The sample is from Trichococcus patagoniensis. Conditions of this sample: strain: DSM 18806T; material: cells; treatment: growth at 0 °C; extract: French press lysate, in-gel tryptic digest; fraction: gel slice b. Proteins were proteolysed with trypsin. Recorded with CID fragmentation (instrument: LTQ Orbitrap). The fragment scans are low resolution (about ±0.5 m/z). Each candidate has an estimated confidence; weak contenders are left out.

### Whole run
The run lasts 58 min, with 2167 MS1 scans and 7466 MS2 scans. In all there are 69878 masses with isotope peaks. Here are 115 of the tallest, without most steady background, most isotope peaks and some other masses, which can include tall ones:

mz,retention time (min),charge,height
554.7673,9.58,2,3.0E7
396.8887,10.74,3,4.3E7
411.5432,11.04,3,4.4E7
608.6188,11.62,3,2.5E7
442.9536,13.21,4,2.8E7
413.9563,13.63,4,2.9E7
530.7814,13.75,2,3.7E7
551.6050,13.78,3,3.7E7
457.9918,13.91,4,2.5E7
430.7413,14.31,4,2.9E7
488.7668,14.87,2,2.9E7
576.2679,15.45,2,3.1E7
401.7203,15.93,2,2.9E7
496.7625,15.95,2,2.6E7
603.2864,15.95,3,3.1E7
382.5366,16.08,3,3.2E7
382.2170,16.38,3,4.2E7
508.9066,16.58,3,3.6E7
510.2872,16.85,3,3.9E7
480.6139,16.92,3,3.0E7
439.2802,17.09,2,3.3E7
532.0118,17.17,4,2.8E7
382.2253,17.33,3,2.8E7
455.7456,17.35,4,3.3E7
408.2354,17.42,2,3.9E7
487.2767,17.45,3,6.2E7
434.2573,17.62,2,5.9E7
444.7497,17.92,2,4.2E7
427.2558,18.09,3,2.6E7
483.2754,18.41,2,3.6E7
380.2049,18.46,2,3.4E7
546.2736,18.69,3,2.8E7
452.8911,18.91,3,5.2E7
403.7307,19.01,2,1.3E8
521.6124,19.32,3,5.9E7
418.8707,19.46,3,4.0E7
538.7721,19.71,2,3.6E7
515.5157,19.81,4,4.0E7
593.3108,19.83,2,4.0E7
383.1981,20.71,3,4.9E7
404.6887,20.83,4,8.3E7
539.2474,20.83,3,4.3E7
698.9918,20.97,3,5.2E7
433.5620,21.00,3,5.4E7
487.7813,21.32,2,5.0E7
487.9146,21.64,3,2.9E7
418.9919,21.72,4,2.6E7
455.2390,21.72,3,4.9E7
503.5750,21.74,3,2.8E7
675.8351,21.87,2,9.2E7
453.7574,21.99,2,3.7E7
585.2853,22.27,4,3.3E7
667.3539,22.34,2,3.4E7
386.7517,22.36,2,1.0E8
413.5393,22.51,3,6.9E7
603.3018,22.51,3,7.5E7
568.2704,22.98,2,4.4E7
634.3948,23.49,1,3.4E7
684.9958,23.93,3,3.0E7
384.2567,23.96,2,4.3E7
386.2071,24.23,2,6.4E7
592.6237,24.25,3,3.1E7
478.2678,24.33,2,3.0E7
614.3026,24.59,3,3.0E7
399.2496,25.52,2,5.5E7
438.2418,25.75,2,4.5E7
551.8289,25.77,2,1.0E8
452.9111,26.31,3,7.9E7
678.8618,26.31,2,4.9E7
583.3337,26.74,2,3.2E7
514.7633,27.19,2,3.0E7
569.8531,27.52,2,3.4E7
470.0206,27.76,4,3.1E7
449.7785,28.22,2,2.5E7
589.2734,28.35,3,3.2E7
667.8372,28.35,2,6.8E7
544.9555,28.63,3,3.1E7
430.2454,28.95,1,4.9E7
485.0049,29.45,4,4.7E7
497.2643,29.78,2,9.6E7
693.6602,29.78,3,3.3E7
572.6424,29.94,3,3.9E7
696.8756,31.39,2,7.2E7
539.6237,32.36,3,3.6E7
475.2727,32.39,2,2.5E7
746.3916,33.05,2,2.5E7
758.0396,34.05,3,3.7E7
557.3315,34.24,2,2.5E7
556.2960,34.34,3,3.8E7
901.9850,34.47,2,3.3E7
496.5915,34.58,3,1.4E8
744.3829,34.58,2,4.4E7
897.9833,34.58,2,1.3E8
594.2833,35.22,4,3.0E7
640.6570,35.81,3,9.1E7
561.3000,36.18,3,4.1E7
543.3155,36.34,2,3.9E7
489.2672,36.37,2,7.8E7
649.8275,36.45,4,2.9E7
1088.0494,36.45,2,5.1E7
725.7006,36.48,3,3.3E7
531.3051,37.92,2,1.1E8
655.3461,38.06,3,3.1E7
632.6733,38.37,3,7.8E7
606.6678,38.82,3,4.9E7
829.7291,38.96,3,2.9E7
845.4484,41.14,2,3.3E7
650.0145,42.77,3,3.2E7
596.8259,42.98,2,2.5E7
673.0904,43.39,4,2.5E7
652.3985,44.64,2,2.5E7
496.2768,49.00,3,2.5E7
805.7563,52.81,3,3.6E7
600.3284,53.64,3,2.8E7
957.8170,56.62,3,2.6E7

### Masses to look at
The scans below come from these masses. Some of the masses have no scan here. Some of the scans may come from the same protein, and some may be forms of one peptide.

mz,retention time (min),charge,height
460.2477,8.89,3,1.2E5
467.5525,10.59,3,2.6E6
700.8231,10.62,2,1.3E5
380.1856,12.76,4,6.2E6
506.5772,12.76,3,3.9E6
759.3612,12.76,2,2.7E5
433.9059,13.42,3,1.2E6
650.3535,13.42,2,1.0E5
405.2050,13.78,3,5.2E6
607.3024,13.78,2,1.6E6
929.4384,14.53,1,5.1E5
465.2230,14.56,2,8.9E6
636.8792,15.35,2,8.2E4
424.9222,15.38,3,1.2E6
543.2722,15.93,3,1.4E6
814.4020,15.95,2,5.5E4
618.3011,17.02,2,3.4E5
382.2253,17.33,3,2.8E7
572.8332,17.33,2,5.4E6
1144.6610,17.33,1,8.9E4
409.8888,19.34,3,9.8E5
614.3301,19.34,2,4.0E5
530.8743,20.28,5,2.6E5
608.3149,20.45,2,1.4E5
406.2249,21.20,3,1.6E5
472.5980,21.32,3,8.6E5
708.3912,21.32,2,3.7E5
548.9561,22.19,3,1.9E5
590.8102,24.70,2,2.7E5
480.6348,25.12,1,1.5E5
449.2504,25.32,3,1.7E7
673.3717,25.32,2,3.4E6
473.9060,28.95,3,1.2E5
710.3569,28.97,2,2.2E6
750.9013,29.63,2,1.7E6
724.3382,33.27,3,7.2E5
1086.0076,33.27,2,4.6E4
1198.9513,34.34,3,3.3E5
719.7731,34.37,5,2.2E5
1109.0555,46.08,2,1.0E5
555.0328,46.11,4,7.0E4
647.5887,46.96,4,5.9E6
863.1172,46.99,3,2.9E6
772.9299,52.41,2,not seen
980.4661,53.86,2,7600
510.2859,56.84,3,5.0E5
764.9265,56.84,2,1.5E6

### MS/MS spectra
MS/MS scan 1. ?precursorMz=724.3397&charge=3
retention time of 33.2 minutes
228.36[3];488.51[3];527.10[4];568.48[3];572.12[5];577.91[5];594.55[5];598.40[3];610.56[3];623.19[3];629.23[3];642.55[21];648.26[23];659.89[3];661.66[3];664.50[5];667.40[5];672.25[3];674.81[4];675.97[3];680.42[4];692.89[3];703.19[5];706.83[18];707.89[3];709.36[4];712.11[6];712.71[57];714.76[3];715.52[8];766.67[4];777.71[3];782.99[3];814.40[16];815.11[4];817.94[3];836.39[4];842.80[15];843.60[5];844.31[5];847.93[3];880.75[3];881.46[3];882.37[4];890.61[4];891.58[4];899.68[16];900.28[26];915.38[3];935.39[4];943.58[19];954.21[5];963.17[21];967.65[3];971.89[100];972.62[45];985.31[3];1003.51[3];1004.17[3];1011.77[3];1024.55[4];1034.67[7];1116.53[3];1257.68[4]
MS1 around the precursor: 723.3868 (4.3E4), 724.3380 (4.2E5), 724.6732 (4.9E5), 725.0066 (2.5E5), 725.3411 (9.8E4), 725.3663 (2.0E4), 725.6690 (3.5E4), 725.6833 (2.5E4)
Identified fragments:
- 642.55: y17-H2O+++
- 648.26: y17+++
- 664.50: y11++
- 712.71: y12-H2O++ or y12-NH3++
- 814.40: y13++
- 842.80: y14++
- 844.31: b8
- 881.46: y7
- 900.28: y15++
- 915.38: b9
- 943.58: y16++
- 963.17: y17-H2O++
- 971.89: y17++
ID: DLGSNGWNALYVENHDNPR
Certainty: 0.99

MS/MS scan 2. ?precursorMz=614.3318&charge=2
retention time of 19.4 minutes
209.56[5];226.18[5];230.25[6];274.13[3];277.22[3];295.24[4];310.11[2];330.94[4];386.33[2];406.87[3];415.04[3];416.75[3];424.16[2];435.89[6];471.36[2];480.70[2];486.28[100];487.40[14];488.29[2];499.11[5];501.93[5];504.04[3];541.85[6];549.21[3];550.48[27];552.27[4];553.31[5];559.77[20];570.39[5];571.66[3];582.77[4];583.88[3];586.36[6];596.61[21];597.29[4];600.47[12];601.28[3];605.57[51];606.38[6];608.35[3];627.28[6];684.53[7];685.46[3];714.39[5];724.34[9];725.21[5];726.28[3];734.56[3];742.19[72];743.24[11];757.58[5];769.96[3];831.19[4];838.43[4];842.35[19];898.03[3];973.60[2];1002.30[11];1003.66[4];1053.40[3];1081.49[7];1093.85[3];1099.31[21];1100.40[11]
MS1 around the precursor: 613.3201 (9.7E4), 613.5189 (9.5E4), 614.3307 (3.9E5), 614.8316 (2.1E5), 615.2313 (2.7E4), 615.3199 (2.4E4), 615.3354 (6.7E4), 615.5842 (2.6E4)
Identified fragments:
- 226.18: b2
- 486.28: y4
- 487.40: y4 isotope
- 550.48: y9++
- 605.57: parent-H2O++
- 627.28: b5
- 724.34: b6-H2O
- 742.19: b6
- 743.24: b6 isotope
- 838.43: b7-NH3
- 842.35: y7
- 1002.30: y8
- 1053.40: b9
- 1081.49: y9-H2O
- 1099.31: y9
- 1100.40: y9 isotope
ID: KPC(+57.02)QIDLPTR
Certainty: 0.99

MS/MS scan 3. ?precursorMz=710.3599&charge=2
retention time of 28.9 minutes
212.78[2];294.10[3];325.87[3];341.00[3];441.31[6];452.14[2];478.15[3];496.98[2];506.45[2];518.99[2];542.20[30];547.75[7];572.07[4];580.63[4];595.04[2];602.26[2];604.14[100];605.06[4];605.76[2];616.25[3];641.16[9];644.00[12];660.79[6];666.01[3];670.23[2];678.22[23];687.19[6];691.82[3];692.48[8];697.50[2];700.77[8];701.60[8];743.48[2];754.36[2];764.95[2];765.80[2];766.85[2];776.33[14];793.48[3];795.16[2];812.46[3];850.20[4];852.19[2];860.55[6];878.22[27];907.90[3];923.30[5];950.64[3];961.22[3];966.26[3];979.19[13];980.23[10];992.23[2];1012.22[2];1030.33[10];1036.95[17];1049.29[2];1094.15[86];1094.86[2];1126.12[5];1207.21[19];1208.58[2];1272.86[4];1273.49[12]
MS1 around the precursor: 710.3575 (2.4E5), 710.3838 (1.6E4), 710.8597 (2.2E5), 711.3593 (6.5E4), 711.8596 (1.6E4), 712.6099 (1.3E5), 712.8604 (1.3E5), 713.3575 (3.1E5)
Identified fragments:
- 212.78: b2
- 294.10: y2
- 325.87: b3
- 496.98: b6
- 518.99: y9++
- 542.20: y4
- 547.75: y10++
- 604.14: y11++
- 644.00: b7
- 660.79: y12++
- 776.33: y6
- 850.20: a9
- 878.22: b9
- 923.30: y7
- 961.22: b10-H2O
- 979.19: b10
- 1036.95: y9
- 1094.15: y10
- 1207.21: y11
- 1273.49: b12
ID: VLIGGGM(+15.99)AYTFM(+15.99)K
Certainty: 0.99

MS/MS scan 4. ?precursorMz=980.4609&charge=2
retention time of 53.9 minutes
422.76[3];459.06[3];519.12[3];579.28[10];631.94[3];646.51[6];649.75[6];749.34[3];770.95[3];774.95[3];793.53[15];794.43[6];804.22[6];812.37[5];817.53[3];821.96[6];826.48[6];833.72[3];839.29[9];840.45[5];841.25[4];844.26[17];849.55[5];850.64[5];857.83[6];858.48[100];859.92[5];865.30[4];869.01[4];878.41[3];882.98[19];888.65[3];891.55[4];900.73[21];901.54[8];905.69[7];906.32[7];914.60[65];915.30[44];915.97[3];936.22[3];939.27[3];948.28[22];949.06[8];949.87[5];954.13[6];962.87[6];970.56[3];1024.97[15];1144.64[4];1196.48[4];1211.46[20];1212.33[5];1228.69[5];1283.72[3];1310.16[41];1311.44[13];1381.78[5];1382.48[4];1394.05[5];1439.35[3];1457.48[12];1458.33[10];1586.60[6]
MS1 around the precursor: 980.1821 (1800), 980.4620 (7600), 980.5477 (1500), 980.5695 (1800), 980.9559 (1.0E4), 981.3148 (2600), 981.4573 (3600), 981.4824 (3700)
Identified fragments:
- 579.28: b4
- 749.34: y6
- 839.29: b6
- 840.45: b6 isotope
- 858.48: b13++
- 914.60: b14++
- 936.22: b7-H2O
- 954.13: b7
- 1211.46: b9
- 1212.33: b9 isotope
- 1310.16: b10
- 1439.35: b11-H2O
- 1457.48: b11
- 1458.33: b11 isotope
- 1586.60: b12
ID: M(+15.99)RM(+15.99)QPYDAWVFEEII
Certainty: 0.99

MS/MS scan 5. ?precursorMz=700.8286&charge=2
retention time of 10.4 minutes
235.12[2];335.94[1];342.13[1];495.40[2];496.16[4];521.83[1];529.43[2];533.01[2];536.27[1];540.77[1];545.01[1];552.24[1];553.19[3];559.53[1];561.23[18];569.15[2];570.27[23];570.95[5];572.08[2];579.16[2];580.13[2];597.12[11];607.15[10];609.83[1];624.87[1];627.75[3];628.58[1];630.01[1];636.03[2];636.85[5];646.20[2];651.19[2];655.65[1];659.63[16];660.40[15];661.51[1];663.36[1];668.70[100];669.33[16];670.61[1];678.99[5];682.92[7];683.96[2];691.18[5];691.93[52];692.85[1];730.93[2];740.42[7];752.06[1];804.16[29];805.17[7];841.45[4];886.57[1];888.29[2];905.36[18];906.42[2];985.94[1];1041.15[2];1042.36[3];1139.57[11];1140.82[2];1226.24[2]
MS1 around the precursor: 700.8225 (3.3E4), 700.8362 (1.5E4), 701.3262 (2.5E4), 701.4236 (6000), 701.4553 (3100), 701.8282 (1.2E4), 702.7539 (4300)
Identified fragments:
- 496.16: b4
- 561.23: y10-H2O++
- 569.15: a5
- 570.27: y10++
- 580.13: b5-NH3
- 597.12: b5
- 691.93: parent-H2O++
- 804.16: y7
- 805.17: y7 isotope
- 841.45: b7
- 905.36: y8
- 906.42: y8 isotope
- 1042.36: y9
- 1139.57: y10
ID: M(+15.99)NPHTPM(+15.99)VTGQR
Certainty: 0.99

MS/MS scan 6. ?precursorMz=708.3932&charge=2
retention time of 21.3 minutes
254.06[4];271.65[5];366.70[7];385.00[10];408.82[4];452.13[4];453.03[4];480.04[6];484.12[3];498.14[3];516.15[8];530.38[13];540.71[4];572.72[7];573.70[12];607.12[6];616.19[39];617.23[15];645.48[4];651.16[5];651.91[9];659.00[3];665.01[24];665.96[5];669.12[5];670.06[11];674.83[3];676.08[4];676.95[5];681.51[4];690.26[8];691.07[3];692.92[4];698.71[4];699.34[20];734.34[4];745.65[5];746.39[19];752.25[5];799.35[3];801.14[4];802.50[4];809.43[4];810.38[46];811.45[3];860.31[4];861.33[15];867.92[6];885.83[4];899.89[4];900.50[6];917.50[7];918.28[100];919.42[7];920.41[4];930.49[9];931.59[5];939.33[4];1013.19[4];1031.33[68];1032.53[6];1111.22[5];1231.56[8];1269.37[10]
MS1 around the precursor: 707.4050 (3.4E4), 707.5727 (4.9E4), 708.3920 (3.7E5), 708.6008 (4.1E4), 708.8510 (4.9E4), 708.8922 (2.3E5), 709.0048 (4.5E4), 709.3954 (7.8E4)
Identified fragments:
- 254.06: b3-H2O
- 385.00: b4
- 480.04: b5-H2O
- 498.14: b5
- 516.15: y10++
- 530.38: y5
- 572.72: y11++
- 616.19: y12++
- 651.91: y13++
- 670.06: b7
- 699.34: parent-H2O++
- 746.39: y7
- 799.35: b8
- 861.33: y8
- 918.28: y9
- 919.42: y9 isotope
- 1031.33: y10
- 1032.53: y10 isotope
- 1231.56: y12
- 1269.37: b13
ID: IASILGDESPKSAK
Certainty: 0.99

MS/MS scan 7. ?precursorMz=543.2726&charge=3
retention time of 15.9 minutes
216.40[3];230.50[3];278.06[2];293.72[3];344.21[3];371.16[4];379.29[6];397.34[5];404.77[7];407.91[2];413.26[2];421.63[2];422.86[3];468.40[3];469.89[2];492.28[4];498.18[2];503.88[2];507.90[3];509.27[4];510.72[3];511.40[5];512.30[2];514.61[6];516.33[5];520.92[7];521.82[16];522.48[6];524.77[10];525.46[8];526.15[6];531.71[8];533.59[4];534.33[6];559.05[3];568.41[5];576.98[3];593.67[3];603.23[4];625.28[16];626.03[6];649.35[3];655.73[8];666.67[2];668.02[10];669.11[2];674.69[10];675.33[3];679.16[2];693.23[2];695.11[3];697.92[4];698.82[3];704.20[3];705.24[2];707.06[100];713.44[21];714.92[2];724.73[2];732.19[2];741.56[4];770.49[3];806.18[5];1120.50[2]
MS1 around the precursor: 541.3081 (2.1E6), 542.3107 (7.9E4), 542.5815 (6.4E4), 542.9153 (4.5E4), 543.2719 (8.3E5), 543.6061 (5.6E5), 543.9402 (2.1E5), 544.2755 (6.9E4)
Identified fragments:
- 379.29: b3
- 492.28: b4
- 511.40: b8++
- 625.28: y10++
- 668.02: b11++
- 707.06: y11++
- 741.56: b12++
ID: SKYIREEDLAEM(+15.99)K
Certainty: 0.99

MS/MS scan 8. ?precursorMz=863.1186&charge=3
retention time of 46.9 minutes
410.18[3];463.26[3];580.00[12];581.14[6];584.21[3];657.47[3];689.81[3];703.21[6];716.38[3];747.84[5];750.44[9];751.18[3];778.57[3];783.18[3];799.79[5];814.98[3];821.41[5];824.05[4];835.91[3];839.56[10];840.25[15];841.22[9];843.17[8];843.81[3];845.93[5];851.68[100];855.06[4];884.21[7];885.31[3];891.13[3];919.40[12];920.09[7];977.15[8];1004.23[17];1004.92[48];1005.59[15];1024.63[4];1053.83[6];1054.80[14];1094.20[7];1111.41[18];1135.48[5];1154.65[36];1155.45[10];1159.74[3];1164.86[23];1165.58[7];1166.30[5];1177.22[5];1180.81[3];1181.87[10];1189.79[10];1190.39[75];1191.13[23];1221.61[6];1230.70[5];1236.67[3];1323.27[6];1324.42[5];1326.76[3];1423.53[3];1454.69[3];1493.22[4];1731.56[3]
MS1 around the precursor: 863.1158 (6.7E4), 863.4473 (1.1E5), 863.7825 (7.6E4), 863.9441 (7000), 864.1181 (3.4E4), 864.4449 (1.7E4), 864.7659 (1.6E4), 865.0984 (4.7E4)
Identified fragments:
- 580.00: b6
- 581.14: b6 isotope
- 750.44: b8
- 821.41: b9
- 839.56: y24+++
- 840.25: y15++ or b18-H2O++
- 919.40: y17++
- 1004.92: y19++
- 1053.83: y20++
- 1111.41: y21++
- 1135.48: b12
- 1154.65: y22++
- 1164.86: b23++
- 1165.58: y10
- 1190.39: y23++
- 1236.67: y11
ID: AHASNVGIASNLESAAGFLMEKEIK
Certainty: 0.99

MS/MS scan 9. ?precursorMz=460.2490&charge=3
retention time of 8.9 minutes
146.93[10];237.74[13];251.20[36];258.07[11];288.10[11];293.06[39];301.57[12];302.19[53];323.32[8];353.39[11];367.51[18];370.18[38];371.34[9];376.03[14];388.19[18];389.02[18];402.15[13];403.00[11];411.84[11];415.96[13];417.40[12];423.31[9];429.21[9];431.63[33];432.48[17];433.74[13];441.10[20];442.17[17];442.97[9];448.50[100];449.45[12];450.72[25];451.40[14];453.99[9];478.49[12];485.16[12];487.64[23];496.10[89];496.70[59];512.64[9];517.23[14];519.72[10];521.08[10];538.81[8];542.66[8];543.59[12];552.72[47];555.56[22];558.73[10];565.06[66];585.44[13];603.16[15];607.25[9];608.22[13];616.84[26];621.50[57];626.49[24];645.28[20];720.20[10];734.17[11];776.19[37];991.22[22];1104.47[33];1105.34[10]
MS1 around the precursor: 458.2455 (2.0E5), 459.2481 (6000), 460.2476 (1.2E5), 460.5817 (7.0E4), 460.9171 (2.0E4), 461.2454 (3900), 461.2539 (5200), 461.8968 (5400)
Identified fragments:
- 146.93: y1
- 251.20: b2
- 258.07: y2-NH3
- 293.06: b5-H2O++
- 302.19: b5++ or y7+++
- 323.32: y5++
- 367.51: b6++
- 370.18: y3-H2O or b3-H2O
- 388.19: y3 or b3
- 389.02: y6++
- 431.63: b7++
- 496.10: b8++ or y8++
- 517.23: y4
- 552.72: b9++
- 565.06: y9++
- 603.16: b5
- 616.84: b10++
- 621.50: y10++
- 645.28: y5
- 734.17: b6
- 776.19: y6
- 991.22: b8 or y8
- 1104.47: b9
- 1105.34: b9 isotope
ID: HIHSQMQEIKK
Certainty: 0.99

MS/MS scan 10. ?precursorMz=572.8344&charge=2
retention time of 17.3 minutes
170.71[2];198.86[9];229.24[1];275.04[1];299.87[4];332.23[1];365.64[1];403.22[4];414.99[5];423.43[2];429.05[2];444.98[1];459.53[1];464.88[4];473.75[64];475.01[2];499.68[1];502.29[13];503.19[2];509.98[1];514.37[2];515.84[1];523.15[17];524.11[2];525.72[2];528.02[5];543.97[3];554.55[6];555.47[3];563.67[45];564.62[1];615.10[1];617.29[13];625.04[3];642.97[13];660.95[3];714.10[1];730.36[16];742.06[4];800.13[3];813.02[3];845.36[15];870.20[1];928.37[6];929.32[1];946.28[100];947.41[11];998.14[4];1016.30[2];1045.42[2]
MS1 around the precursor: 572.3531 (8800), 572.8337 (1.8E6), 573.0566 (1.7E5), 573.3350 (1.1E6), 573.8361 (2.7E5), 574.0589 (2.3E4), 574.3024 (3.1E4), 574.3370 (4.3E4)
Identified fragments:
- 198.86: b2
- 403.22: y4
- 414.99: b4
- 473.75: y9++
- 502.29: y5
- 503.19: y5 isotope
- 523.15: y10++
- 528.02: b5
- 563.67: parent-H2O++
- 617.29: y6
- 625.04: b6-H2O
- 642.97: b6
- 730.36: y7
- 742.06: b7
- 813.02: b8
- 845.36: y8
- 928.37: y9-H2O
- 946.28: y9
- 947.41: y9 isotope
- 998.14: b10
- 1045.42: y10
ID: VVTDLDVAGKK
Certainty: 0.99

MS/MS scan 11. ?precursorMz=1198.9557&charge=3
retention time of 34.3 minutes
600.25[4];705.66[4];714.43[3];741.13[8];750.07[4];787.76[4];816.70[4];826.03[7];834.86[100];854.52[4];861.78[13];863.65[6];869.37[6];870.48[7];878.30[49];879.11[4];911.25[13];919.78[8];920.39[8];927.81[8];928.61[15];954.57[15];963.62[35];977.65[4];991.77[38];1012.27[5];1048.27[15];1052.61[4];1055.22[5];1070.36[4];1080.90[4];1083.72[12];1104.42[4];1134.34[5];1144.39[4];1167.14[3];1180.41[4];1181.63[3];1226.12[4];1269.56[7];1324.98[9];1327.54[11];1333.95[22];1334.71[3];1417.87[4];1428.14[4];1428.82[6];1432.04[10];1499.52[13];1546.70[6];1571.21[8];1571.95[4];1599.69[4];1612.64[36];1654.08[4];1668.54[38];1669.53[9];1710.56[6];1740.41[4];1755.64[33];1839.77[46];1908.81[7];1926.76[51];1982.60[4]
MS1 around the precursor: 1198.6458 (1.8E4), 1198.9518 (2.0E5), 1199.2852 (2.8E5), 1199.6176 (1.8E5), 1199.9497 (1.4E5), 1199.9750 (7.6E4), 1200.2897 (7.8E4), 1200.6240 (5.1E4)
Identified fragments:
- 834.86: y16++
- 861.78: b18-H2O++
- 878.30: y17++
- 911.25: y8-NH3 or b19-H2O++
- 920.39: b19++
- 927.81: y18++
- 928.61: y8
- 954.57: y19-H2O++ or b20-H2O++
- 963.62: y19++ or b20++
- 991.77: y20++
- 1012.27: b21++
- 1048.27: y21++
- 1070.36: b10
- 1083.72: y22++
- 1134.34: y23++
- 1144.39: y10
- 1269.56: b27++
- 1324.98: b28-H2O++
- 1327.54: b13 or y27++
- 1333.95: b28++
- 1432.04: b30++
- 1499.52: b15
- 1546.70: b32++
- 1571.21: y31++
- 1599.69: y32++
- 1612.64: b16
- 1654.08: b34++
- 1668.54: y16
- 1755.64: y17
- 1839.77: b19
- 1926.76: b20
- 1982.60: y20
ID: VLALGSEDREGSITAIGAVSPPGGDTSEPVTQNTLR
Certainty: 0.99

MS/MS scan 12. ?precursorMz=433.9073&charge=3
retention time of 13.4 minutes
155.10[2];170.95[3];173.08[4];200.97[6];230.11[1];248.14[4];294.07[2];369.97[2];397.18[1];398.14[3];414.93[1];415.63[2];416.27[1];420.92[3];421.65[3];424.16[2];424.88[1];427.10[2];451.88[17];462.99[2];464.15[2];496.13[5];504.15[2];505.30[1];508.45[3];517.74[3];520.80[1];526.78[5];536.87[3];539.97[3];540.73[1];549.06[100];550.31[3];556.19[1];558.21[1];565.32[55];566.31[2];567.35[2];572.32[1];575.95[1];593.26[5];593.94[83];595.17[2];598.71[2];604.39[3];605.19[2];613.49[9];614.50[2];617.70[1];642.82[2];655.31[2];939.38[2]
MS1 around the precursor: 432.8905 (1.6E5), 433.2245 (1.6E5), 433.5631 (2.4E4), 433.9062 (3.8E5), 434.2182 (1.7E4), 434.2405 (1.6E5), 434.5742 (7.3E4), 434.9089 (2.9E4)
Identified fragments:
- 170.95: b2
- 248.14: y2
- 398.14: b5
- 451.88: y9++
- 508.45: y10++
- 517.74: b12-H2O++
- 526.78: b12++
- 536.87: y11++
- 565.32: y12++
- 593.94: y13++
ID: LGGGIGTRGPGETK
Certainty: 0.99

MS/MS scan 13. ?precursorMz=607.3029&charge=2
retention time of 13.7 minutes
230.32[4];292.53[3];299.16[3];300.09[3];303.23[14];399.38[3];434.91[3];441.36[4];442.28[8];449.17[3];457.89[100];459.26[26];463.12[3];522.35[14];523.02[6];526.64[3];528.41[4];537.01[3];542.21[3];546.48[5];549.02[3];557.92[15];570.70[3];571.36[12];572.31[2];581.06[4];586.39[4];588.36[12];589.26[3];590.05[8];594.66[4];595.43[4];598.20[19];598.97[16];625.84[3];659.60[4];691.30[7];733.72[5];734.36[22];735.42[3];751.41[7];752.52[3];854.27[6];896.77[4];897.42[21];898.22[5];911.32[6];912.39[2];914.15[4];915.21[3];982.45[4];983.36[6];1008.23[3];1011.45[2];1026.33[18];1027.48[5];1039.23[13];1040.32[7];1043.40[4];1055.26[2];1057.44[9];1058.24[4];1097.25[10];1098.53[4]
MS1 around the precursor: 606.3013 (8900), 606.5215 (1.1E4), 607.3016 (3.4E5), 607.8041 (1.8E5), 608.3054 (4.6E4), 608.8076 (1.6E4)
Identified fragments:
- 303.23: y3
- 441.36: y4-H2O
- 442.28: y4-NH3
- 457.89: y7++
- 459.26: y4
- 463.12: b4
- 522.35: y8++
- 557.92: y9++
- 571.36: y5-NH3
- 572.31: y5-NH3 isotope
- 588.36: y5
- 589.26: y5 isotope
- 598.20: parent-H2O++
- 734.36: y6-NH3
- 735.42: y6-NH3 isotope
- 751.41: y6
- 752.52: y6 isotope
- 897.42: y7-NH3
- 982.45: b8
- 1011.45: a9
- 1043.40: y8
ID: VAEYYERAGR
Certainty: 0.99

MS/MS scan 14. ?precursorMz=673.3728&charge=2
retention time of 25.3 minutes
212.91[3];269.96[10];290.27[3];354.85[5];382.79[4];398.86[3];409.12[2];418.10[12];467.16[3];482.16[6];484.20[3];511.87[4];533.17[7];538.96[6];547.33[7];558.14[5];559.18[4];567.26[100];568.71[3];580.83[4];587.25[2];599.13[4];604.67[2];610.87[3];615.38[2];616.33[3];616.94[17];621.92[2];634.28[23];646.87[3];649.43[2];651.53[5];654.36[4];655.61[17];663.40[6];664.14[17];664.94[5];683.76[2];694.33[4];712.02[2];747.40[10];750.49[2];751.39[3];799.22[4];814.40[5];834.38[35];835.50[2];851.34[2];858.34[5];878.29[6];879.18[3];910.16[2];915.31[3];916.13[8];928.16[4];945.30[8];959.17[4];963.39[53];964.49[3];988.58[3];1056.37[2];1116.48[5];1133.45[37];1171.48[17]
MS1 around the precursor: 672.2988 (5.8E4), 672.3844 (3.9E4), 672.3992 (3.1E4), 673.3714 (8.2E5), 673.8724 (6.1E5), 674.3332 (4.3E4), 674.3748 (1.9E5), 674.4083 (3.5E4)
Identified fragments:
- 269.96: b3
- 290.27: y2
- 418.10: y3
- 484.20: a5
- 547.33: y4
- 567.26: y10++
- 599.13: b6
- 616.33: y5-H2O
- 616.94: y11++
- 634.28: y5
- 664.14: parent-H2O++
- 694.33: b7-H2O
- 747.40: y6
- 834.38: y7
- 835.50: y7 isotope
- 945.30: y8-H2O
- 963.39: y8
- 964.49: y8 isotope
- 1056.37: b10
- 1116.48: y10-NH3
- 1133.45: y10
- 1171.48: b11
ID: LVGIESLSEKDR
Certainty: 0.99

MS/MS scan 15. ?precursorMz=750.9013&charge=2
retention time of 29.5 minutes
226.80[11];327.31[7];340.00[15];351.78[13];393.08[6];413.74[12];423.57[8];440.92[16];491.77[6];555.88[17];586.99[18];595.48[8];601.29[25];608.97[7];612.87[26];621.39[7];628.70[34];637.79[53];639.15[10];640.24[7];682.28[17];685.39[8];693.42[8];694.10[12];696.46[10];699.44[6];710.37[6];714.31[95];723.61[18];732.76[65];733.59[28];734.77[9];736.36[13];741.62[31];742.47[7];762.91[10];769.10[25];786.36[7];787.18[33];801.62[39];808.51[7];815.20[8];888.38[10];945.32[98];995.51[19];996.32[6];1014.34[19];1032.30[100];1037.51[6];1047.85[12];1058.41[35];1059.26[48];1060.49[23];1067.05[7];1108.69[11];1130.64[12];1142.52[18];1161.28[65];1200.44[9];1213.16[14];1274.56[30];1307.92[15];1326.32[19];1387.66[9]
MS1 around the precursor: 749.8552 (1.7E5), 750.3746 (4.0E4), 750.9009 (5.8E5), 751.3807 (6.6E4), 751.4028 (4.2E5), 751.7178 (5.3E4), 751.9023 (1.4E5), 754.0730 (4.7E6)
Identified fragments:
- 226.80: b2
- 340.00: b3
- 637.79: y12++
- 682.28: b7-H2O
- 685.39: y13-H2O++
- 694.10: y13++
- 714.31: y6
- 741.62: parent-H2O++
- 769.10: b8-H2O
- 787.18: b8
- 888.38: y8
- 945.32: y9
- 1014.34: y10-H2O
- 1032.30: y10
- 1142.52: b11
- 1161.28: y11
- 1274.56: y12
- 1326.32: b13
- 1387.66: y13
ID: ILLESGSSPEEALR
Certainty: 0.99

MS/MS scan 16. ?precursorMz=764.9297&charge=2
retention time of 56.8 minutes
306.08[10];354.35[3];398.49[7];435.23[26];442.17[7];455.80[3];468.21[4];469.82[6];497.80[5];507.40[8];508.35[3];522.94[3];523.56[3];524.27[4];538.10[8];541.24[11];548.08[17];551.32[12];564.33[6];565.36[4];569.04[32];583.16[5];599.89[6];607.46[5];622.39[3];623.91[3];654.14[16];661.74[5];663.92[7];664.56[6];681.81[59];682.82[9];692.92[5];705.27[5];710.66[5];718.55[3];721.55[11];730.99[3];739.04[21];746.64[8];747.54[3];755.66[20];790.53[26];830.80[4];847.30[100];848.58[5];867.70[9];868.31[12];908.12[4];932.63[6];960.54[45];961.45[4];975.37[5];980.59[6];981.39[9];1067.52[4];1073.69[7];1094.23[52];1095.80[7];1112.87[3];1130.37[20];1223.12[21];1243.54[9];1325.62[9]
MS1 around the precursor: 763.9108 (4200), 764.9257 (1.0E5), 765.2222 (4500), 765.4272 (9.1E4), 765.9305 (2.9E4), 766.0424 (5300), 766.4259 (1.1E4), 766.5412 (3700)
Identified fragments:
- 306.08: y2
- 435.23: y3
- 541.24: a6
- 548.08: y4
- 551.32: b6-H2O
- 569.04: b6
- 622.39: y11++
- 739.04: b8
- 755.66: parent-H2O++
- 790.53: y6
- 847.30: y7
- 868.31: b9
- 960.54: y8
- 961.45: y8 isotope
- 981.39: b10
- 1094.23: b11
- 1130.37: y10
- 1243.54: y11
ID: VGELGLIGEIIEMR
Certainty: 0.99

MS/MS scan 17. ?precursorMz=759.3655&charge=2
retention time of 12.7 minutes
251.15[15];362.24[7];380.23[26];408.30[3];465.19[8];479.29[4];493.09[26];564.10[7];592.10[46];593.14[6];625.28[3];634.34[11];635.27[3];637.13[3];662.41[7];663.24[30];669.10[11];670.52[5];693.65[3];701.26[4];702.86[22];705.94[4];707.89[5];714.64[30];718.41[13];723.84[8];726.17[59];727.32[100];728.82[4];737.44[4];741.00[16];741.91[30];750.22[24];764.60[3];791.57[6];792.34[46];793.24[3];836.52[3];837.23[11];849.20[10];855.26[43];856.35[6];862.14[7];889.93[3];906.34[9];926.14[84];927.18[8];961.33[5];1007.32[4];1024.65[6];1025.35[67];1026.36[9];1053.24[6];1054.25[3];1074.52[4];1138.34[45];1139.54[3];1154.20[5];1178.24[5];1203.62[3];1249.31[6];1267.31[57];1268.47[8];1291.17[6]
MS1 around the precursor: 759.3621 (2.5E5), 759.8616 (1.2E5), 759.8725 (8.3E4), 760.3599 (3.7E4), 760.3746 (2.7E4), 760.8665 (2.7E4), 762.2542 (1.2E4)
Identified fragments:
- 251.15: b2
- 362.24: b3-H2O
- 380.23: b3
- 493.09: b4
- 564.10: a5
- 592.10: b5
- 593.14: b5 isotope
- 634.34: y12++
- 663.24: b6
- 669.10: y6
- 702.86: y13++
- 714.64: b13++
- 726.17: y7
- 750.22: parent-H2O++
- 792.34: b7
- 793.24: b7 isotope
- 837.23: y8-H2O
- 849.20: b8
- 855.26: y8
- 856.35: y8 isotope
- 906.34: b9
- 926.14: y9
- 927.18: y9 isotope
- 1007.32: y10-H2O
- 1025.35: y10
- 1026.36: y10 isotope
- 1053.24: b10
- 1054.25: b10 isotope
- 1138.34: y11
- 1249.31: y12-H2O
- 1267.31: y12
- 1268.47: y12 isotope
ID: LHEIVAEGGM(+15.99)THHA
Certainty: 0.99

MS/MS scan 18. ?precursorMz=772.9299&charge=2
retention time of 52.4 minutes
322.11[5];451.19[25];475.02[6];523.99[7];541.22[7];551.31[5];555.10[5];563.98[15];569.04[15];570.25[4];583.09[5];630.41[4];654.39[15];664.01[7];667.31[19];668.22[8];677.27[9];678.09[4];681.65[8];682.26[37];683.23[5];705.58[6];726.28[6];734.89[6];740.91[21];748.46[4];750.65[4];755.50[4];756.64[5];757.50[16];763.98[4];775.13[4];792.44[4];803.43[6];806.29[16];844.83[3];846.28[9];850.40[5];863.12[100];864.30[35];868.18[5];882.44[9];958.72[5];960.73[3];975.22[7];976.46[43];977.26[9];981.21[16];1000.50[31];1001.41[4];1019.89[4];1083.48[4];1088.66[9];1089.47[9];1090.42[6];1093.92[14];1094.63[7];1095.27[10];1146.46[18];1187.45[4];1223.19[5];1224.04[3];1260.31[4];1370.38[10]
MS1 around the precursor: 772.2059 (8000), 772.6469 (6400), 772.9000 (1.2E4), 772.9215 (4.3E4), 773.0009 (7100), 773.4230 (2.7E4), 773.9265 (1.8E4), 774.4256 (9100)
Relative to scan 16, the neutral mass is about 16.00 Da heavier. Shared peaks include scan 16's b6, b9, b10 and b11. Moved by the same mass: scan 16's y2 to 322.11, y3 to 451.19, y4 to 563.98, y6 to 806.29, y7 to 863.12.
Identified fragments:
- 322.11: y2
- 451.19: y3
- 541.22: a6
- 551.31: b6-H2O
- 563.98: y4
- 569.04: b6
- 630.41: y11++
- 677.27: y5
- 678.09: y5 isotope
- 682.26: b7
- 683.23: b7 isotope
- 806.29: y6
- 846.28: y7-NH3
- 850.40: b9-H2O
- 863.12: y7
- 864.30: y7 isotope
- 868.18: b9
- 976.46: y8
- 977.26: y8 isotope
- 981.21: b10
- 1089.47: y9
- 1090.42: y9 isotope
- 1094.63: b11
- 1146.46: y10
ID: VGELGLIGEIIEM(+15.99)R
Certainty: 0.99

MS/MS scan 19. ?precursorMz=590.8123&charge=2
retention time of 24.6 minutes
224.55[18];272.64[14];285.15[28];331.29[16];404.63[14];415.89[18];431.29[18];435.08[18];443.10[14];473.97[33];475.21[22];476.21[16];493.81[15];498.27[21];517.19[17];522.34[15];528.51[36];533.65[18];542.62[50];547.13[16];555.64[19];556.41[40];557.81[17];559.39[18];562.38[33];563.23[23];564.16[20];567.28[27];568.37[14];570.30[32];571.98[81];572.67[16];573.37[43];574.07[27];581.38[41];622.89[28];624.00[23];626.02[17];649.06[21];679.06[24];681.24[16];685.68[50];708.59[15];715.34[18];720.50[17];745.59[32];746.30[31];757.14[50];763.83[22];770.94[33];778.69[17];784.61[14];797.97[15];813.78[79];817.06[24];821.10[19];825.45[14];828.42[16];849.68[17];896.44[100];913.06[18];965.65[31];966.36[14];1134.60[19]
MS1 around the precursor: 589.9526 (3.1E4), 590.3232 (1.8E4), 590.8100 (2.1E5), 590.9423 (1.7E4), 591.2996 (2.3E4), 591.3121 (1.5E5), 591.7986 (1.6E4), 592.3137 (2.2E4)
Identified fragments:
- 285.15: b3
- 435.08: y3
- 498.27: y8++
- 581.38: parent-H2O++
- 746.30: b7
- 896.44: y7
ID: NAVGYQIYPR
Certainty: 0.90

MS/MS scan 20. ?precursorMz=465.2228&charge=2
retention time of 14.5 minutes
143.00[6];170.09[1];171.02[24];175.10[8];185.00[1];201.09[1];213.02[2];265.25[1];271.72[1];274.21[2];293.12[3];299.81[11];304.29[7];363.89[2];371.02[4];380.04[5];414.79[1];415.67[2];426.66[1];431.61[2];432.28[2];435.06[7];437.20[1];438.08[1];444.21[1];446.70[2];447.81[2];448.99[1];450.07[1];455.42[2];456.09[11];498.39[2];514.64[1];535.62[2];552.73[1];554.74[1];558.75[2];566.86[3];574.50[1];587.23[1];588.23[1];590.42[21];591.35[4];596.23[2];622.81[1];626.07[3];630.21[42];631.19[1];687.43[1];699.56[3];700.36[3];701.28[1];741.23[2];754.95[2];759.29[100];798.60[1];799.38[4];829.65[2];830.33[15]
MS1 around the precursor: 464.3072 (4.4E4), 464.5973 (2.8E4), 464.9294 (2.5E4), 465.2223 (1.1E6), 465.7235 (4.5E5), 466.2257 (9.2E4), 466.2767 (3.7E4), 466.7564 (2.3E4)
Relative to scan 13, this peptide measures about 284.16 Da lighter. Moved by the same mass, divided by the ion's charge: scan 13's y4 to 175.10 (y1 here), y5 to 304.29 (y2 here), y8 to 759.29 (y5 here), y8++ to 380.04 (y5++ here).
Identified fragments:
- 143.00: a2
- 171.02: b2
- 175.10: y1
- 299.81: b3
- 304.29: y2
- 380.04: y5++
- 435.06: a4
- 456.09: parent-H2O++
- 626.07: b5
- 630.21: y4
- 631.19: y4 isotope
- 759.29: y5
- 830.33: y6
ID: VAEYYER
Certainty: 0.99

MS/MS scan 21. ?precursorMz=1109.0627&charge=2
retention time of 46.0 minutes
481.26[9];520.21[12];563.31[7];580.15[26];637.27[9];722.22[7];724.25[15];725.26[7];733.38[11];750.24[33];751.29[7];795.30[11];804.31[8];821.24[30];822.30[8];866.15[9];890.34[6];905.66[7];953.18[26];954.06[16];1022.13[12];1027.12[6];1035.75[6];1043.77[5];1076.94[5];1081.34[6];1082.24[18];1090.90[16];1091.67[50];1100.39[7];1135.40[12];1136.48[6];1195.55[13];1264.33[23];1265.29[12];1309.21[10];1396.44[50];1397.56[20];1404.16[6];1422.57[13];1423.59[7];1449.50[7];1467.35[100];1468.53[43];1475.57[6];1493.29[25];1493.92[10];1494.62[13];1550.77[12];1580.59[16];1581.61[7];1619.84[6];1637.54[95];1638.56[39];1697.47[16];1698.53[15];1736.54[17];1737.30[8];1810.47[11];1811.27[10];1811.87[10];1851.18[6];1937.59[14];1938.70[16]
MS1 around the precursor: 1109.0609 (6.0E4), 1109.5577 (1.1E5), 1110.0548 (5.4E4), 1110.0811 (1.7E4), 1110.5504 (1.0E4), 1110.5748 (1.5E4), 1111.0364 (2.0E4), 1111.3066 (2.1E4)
Compared with scan 8, this peptide measures about 370.22 Da lighter. Recurring here: that scan's b6, b8, b9 and b12. Moved by the same mass: scan 8's y10 to 795.30 (y7 here), y11 to 866.15 (y8 here).
Identified fragments:
- 520.21: y4
- 580.15: b6
- 637.27: b7
- 722.22: a8
- 724.25: y6
- 725.26: y6 isotope
- 750.24: b8
- 751.29: b8 isotope
- 795.30: y7
- 804.31: b9-NH3
- 821.24: b9
- 822.30: b9 isotope
- 866.15: y8
- 890.34: b10-H2O
- 905.66: b19++
- 953.18: y9
- 954.06: y9 isotope
- 1022.13: b11
- 1035.75: b21++
- 1082.24: y10
- 1135.40: b12
- 1136.48: b12 isotope
- 1195.55: y11
- 1264.33: b13
- 1265.29: b13 isotope
- 1309.21: y12
- 1396.44: y13
- 1397.56: y13 isotope
- 1422.57: b15
- 1423.59: b15 isotope
- 1449.50: y14-H2O
- 1467.35: y14
- 1468.53: y14 isotope
- 1475.57: b16-H2O
- 1493.29: b16
- 1580.59: y15
- 1581.61: y15 isotope
- 1637.54: y16
- 1638.56: y16 isotope
- 1697.47: b18
- 1698.53: b18 isotope
- 1736.54: y17
- 1810.47: b19
- 1937.59: y19
- 1938.70: y19 isotope
ID: AHASNVGIASNLESAAGFLMEK
Certainty: 0.99

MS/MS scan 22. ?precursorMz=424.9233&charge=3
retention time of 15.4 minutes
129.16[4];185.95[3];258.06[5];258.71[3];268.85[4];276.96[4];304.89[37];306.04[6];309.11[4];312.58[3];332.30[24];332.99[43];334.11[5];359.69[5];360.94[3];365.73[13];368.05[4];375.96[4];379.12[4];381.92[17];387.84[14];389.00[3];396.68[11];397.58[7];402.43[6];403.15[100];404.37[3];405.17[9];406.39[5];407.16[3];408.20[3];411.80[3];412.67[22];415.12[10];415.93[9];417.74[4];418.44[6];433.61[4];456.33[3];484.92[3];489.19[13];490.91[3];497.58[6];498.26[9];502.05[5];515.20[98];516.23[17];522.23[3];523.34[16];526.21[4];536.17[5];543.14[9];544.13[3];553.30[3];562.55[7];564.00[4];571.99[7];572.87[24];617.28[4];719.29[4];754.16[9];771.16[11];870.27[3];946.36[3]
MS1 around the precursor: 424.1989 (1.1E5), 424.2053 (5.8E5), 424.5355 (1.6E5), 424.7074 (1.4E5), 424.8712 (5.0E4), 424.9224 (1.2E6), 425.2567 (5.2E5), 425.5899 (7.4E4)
Relative to scan 10, this peptide measures about 128.09 Da heavier. Shared peaks include scan 10's y4, y6, y9 and y10++. Moved by the same mass: that scan's b4 to 543.14 (b5 here), b6 to 771.16 (b7 here), b7 to 870.27 (b8 here).
Identified fragments:
- 332.30: y3
- 365.73: y7++
- 403.15: y4
- 523.34: y10++
- 526.21: b5-NH3
- 543.14: b5
- 544.13: b5 isotope
- 572.87: y11++
- 617.28: y6
- 771.16: b7
- 870.27: b8
- 946.36: y9
ID: KVVTDLDVAGKK
Certainty: 0.99

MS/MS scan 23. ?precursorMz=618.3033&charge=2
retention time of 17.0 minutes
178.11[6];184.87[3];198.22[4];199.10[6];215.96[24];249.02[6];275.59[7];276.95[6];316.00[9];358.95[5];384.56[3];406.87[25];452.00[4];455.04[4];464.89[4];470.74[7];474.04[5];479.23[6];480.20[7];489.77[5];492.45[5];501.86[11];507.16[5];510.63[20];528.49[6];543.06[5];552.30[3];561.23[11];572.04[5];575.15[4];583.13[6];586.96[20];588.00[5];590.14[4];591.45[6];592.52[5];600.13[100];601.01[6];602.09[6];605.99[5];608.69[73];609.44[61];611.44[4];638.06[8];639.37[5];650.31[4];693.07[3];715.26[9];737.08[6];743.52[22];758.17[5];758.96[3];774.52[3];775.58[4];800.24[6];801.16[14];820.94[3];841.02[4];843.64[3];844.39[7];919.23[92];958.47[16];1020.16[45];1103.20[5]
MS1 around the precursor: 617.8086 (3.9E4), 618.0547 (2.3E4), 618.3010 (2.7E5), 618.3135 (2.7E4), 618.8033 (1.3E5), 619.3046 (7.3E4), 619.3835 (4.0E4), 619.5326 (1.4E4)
Identified fragments:
- 215.96: b2
- 501.86: y9-H2O++
- 507.16: y4
- 510.63: y9++
- 561.23: y10++
- 919.23: y8
- 1020.16: y9
ID: NTTPDSITMQK
Certainty: 0.85

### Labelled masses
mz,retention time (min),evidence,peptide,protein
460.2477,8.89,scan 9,HIHSQMQEIKK,hflX
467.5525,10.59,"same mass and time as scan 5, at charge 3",M(+15.99)NPHTPM(+15.99)VTGQR,atpA
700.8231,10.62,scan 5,M(+15.99)NPHTPM(+15.99)VTGQR,atpA
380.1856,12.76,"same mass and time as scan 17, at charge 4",LHEIVAEGGM(+15.99)THHA,atpA
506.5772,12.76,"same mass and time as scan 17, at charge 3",LHEIVAEGGM(+15.99)THHA,atpA
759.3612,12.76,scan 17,LHEIVAEGGM(+15.99)THHA,atpA
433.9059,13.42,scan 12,LGGGIGTRGPGETK,hflX
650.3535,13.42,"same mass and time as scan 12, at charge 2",LGGGIGTRGPGETK,hflX
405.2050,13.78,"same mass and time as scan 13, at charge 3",VAEYYERAGR,atpA
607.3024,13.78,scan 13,VAEYYERAGR,atpA
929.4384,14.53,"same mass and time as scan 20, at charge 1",VAEYYER,atpA
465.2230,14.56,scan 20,VAEYYER,atpA
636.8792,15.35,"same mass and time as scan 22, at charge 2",KVVTDLDVAGKK,pgk
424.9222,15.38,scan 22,KVVTDLDVAGKK,pgk
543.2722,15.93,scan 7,SKYIREEDLAEM(+15.99)K,atpA
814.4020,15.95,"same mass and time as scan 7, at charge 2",SKYIREEDLAEM(+15.99)K,atpA
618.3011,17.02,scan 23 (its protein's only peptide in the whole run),NTTPDSITMQK,murE (rests on one peptide)
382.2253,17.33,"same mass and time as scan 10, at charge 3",VVTDLDVAGKK,pgk
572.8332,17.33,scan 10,VVTDLDVAGKK,pgk
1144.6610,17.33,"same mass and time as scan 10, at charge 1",VVTDLDVAGKK,pgk
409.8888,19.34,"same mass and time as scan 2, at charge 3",KPC(+57.02)QIDLPTR,Alpha-amylase (A0A2T5INQ2)
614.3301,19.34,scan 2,KPC(+57.02)QIDLPTR,Alpha-amylase (A0A2T5INQ2)
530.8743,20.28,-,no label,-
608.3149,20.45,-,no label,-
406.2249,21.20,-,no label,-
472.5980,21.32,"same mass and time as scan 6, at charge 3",IASILGDESPKSAK,Alpha-amylase (A0A2T5INQ2)
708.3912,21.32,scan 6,IASILGDESPKSAK,Alpha-amylase (A0A2T5INQ2)
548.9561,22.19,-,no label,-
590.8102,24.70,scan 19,NAVGYQIYPR,Alpha-amylase (A0A2T5INQ2)
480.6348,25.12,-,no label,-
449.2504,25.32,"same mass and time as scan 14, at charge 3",LVGIESLSEKDR,atpA
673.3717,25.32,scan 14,LVGIESLSEKDR,atpA
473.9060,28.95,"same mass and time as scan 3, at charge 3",VLIGGGM(+15.99)AYTFM(+15.99)K,pgk
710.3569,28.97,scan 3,VLIGGGM(+15.99)AYTFM(+15.99)K,pgk
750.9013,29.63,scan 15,ILLESGSSPEEALR,Alpha-amylase (A0A2T5INQ2)
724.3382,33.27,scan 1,DLGSNGWNALYVENHDNPR,Alpha-amylase (A0A2T5INQ2)
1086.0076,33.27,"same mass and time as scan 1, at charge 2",DLGSNGWNALYVENHDNPR,Alpha-amylase (A0A2T5INQ2)
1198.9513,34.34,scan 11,VLALGSEDREGSITAIGAVSPPGGDTSEPVTQNTLR,atpA
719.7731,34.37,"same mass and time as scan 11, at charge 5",VLALGSEDREGSITAIGAVSPPGGDTSEPVTQNTLR,atpA
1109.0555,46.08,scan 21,AHASNVGIASNLESAAGFLMEK,pgk
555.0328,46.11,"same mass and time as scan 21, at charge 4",AHASNVGIASNLESAAGFLMEK,pgk
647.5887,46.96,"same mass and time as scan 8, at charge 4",AHASNVGIASNLESAAGFLMEKEIK,pgk
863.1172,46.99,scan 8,AHASNVGIASNLESAAGFLMEKEIK,pgk
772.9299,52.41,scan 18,VGELGLIGEIIEM(+15.99)R,atpA
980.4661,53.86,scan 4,M(+15.99)RM(+15.99)QPYDAWVFEEII,Alpha-amylase (A0A2T5INQ2)
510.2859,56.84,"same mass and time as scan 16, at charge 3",VGELGLIGEIIEMR,atpA
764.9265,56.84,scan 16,VGELGLIGEIIEMR,atpA

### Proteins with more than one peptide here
- Scans 1, 2, 4, 6, 15 and 19: 6 peptides of Alpha-amylase (C8U37_104103, A0A2T5INQ2). These scans cover residues 7-16, 300-332, 377-390, 495-504 and 526-540 of its 540 residues.
- Scans 3, 8, 10, 21 and 22: 5 peptides of Phosphoglycerate kinase (pgk, A0A2T5IN96). These scans cover residues 4-15, 157-181 and 220-232 of its 396 residues.
- Scans 5, 7, 11, 13, 14, 16, 17, 18 and 20: 8 peptides of V-type ATP synthase alpha chain (atpA, A0A2T5IRF4). These scans cover residues 30-43, 203-214, 362-407, 476-487, 559-571 and 581-594 of its 594 residues.
- Scans 9 and 12: 2 peptides of GTPase HflX (hflX, A0A2T5IKH8). These scans cover residues 145-158 and 165-175 of its 419 residues.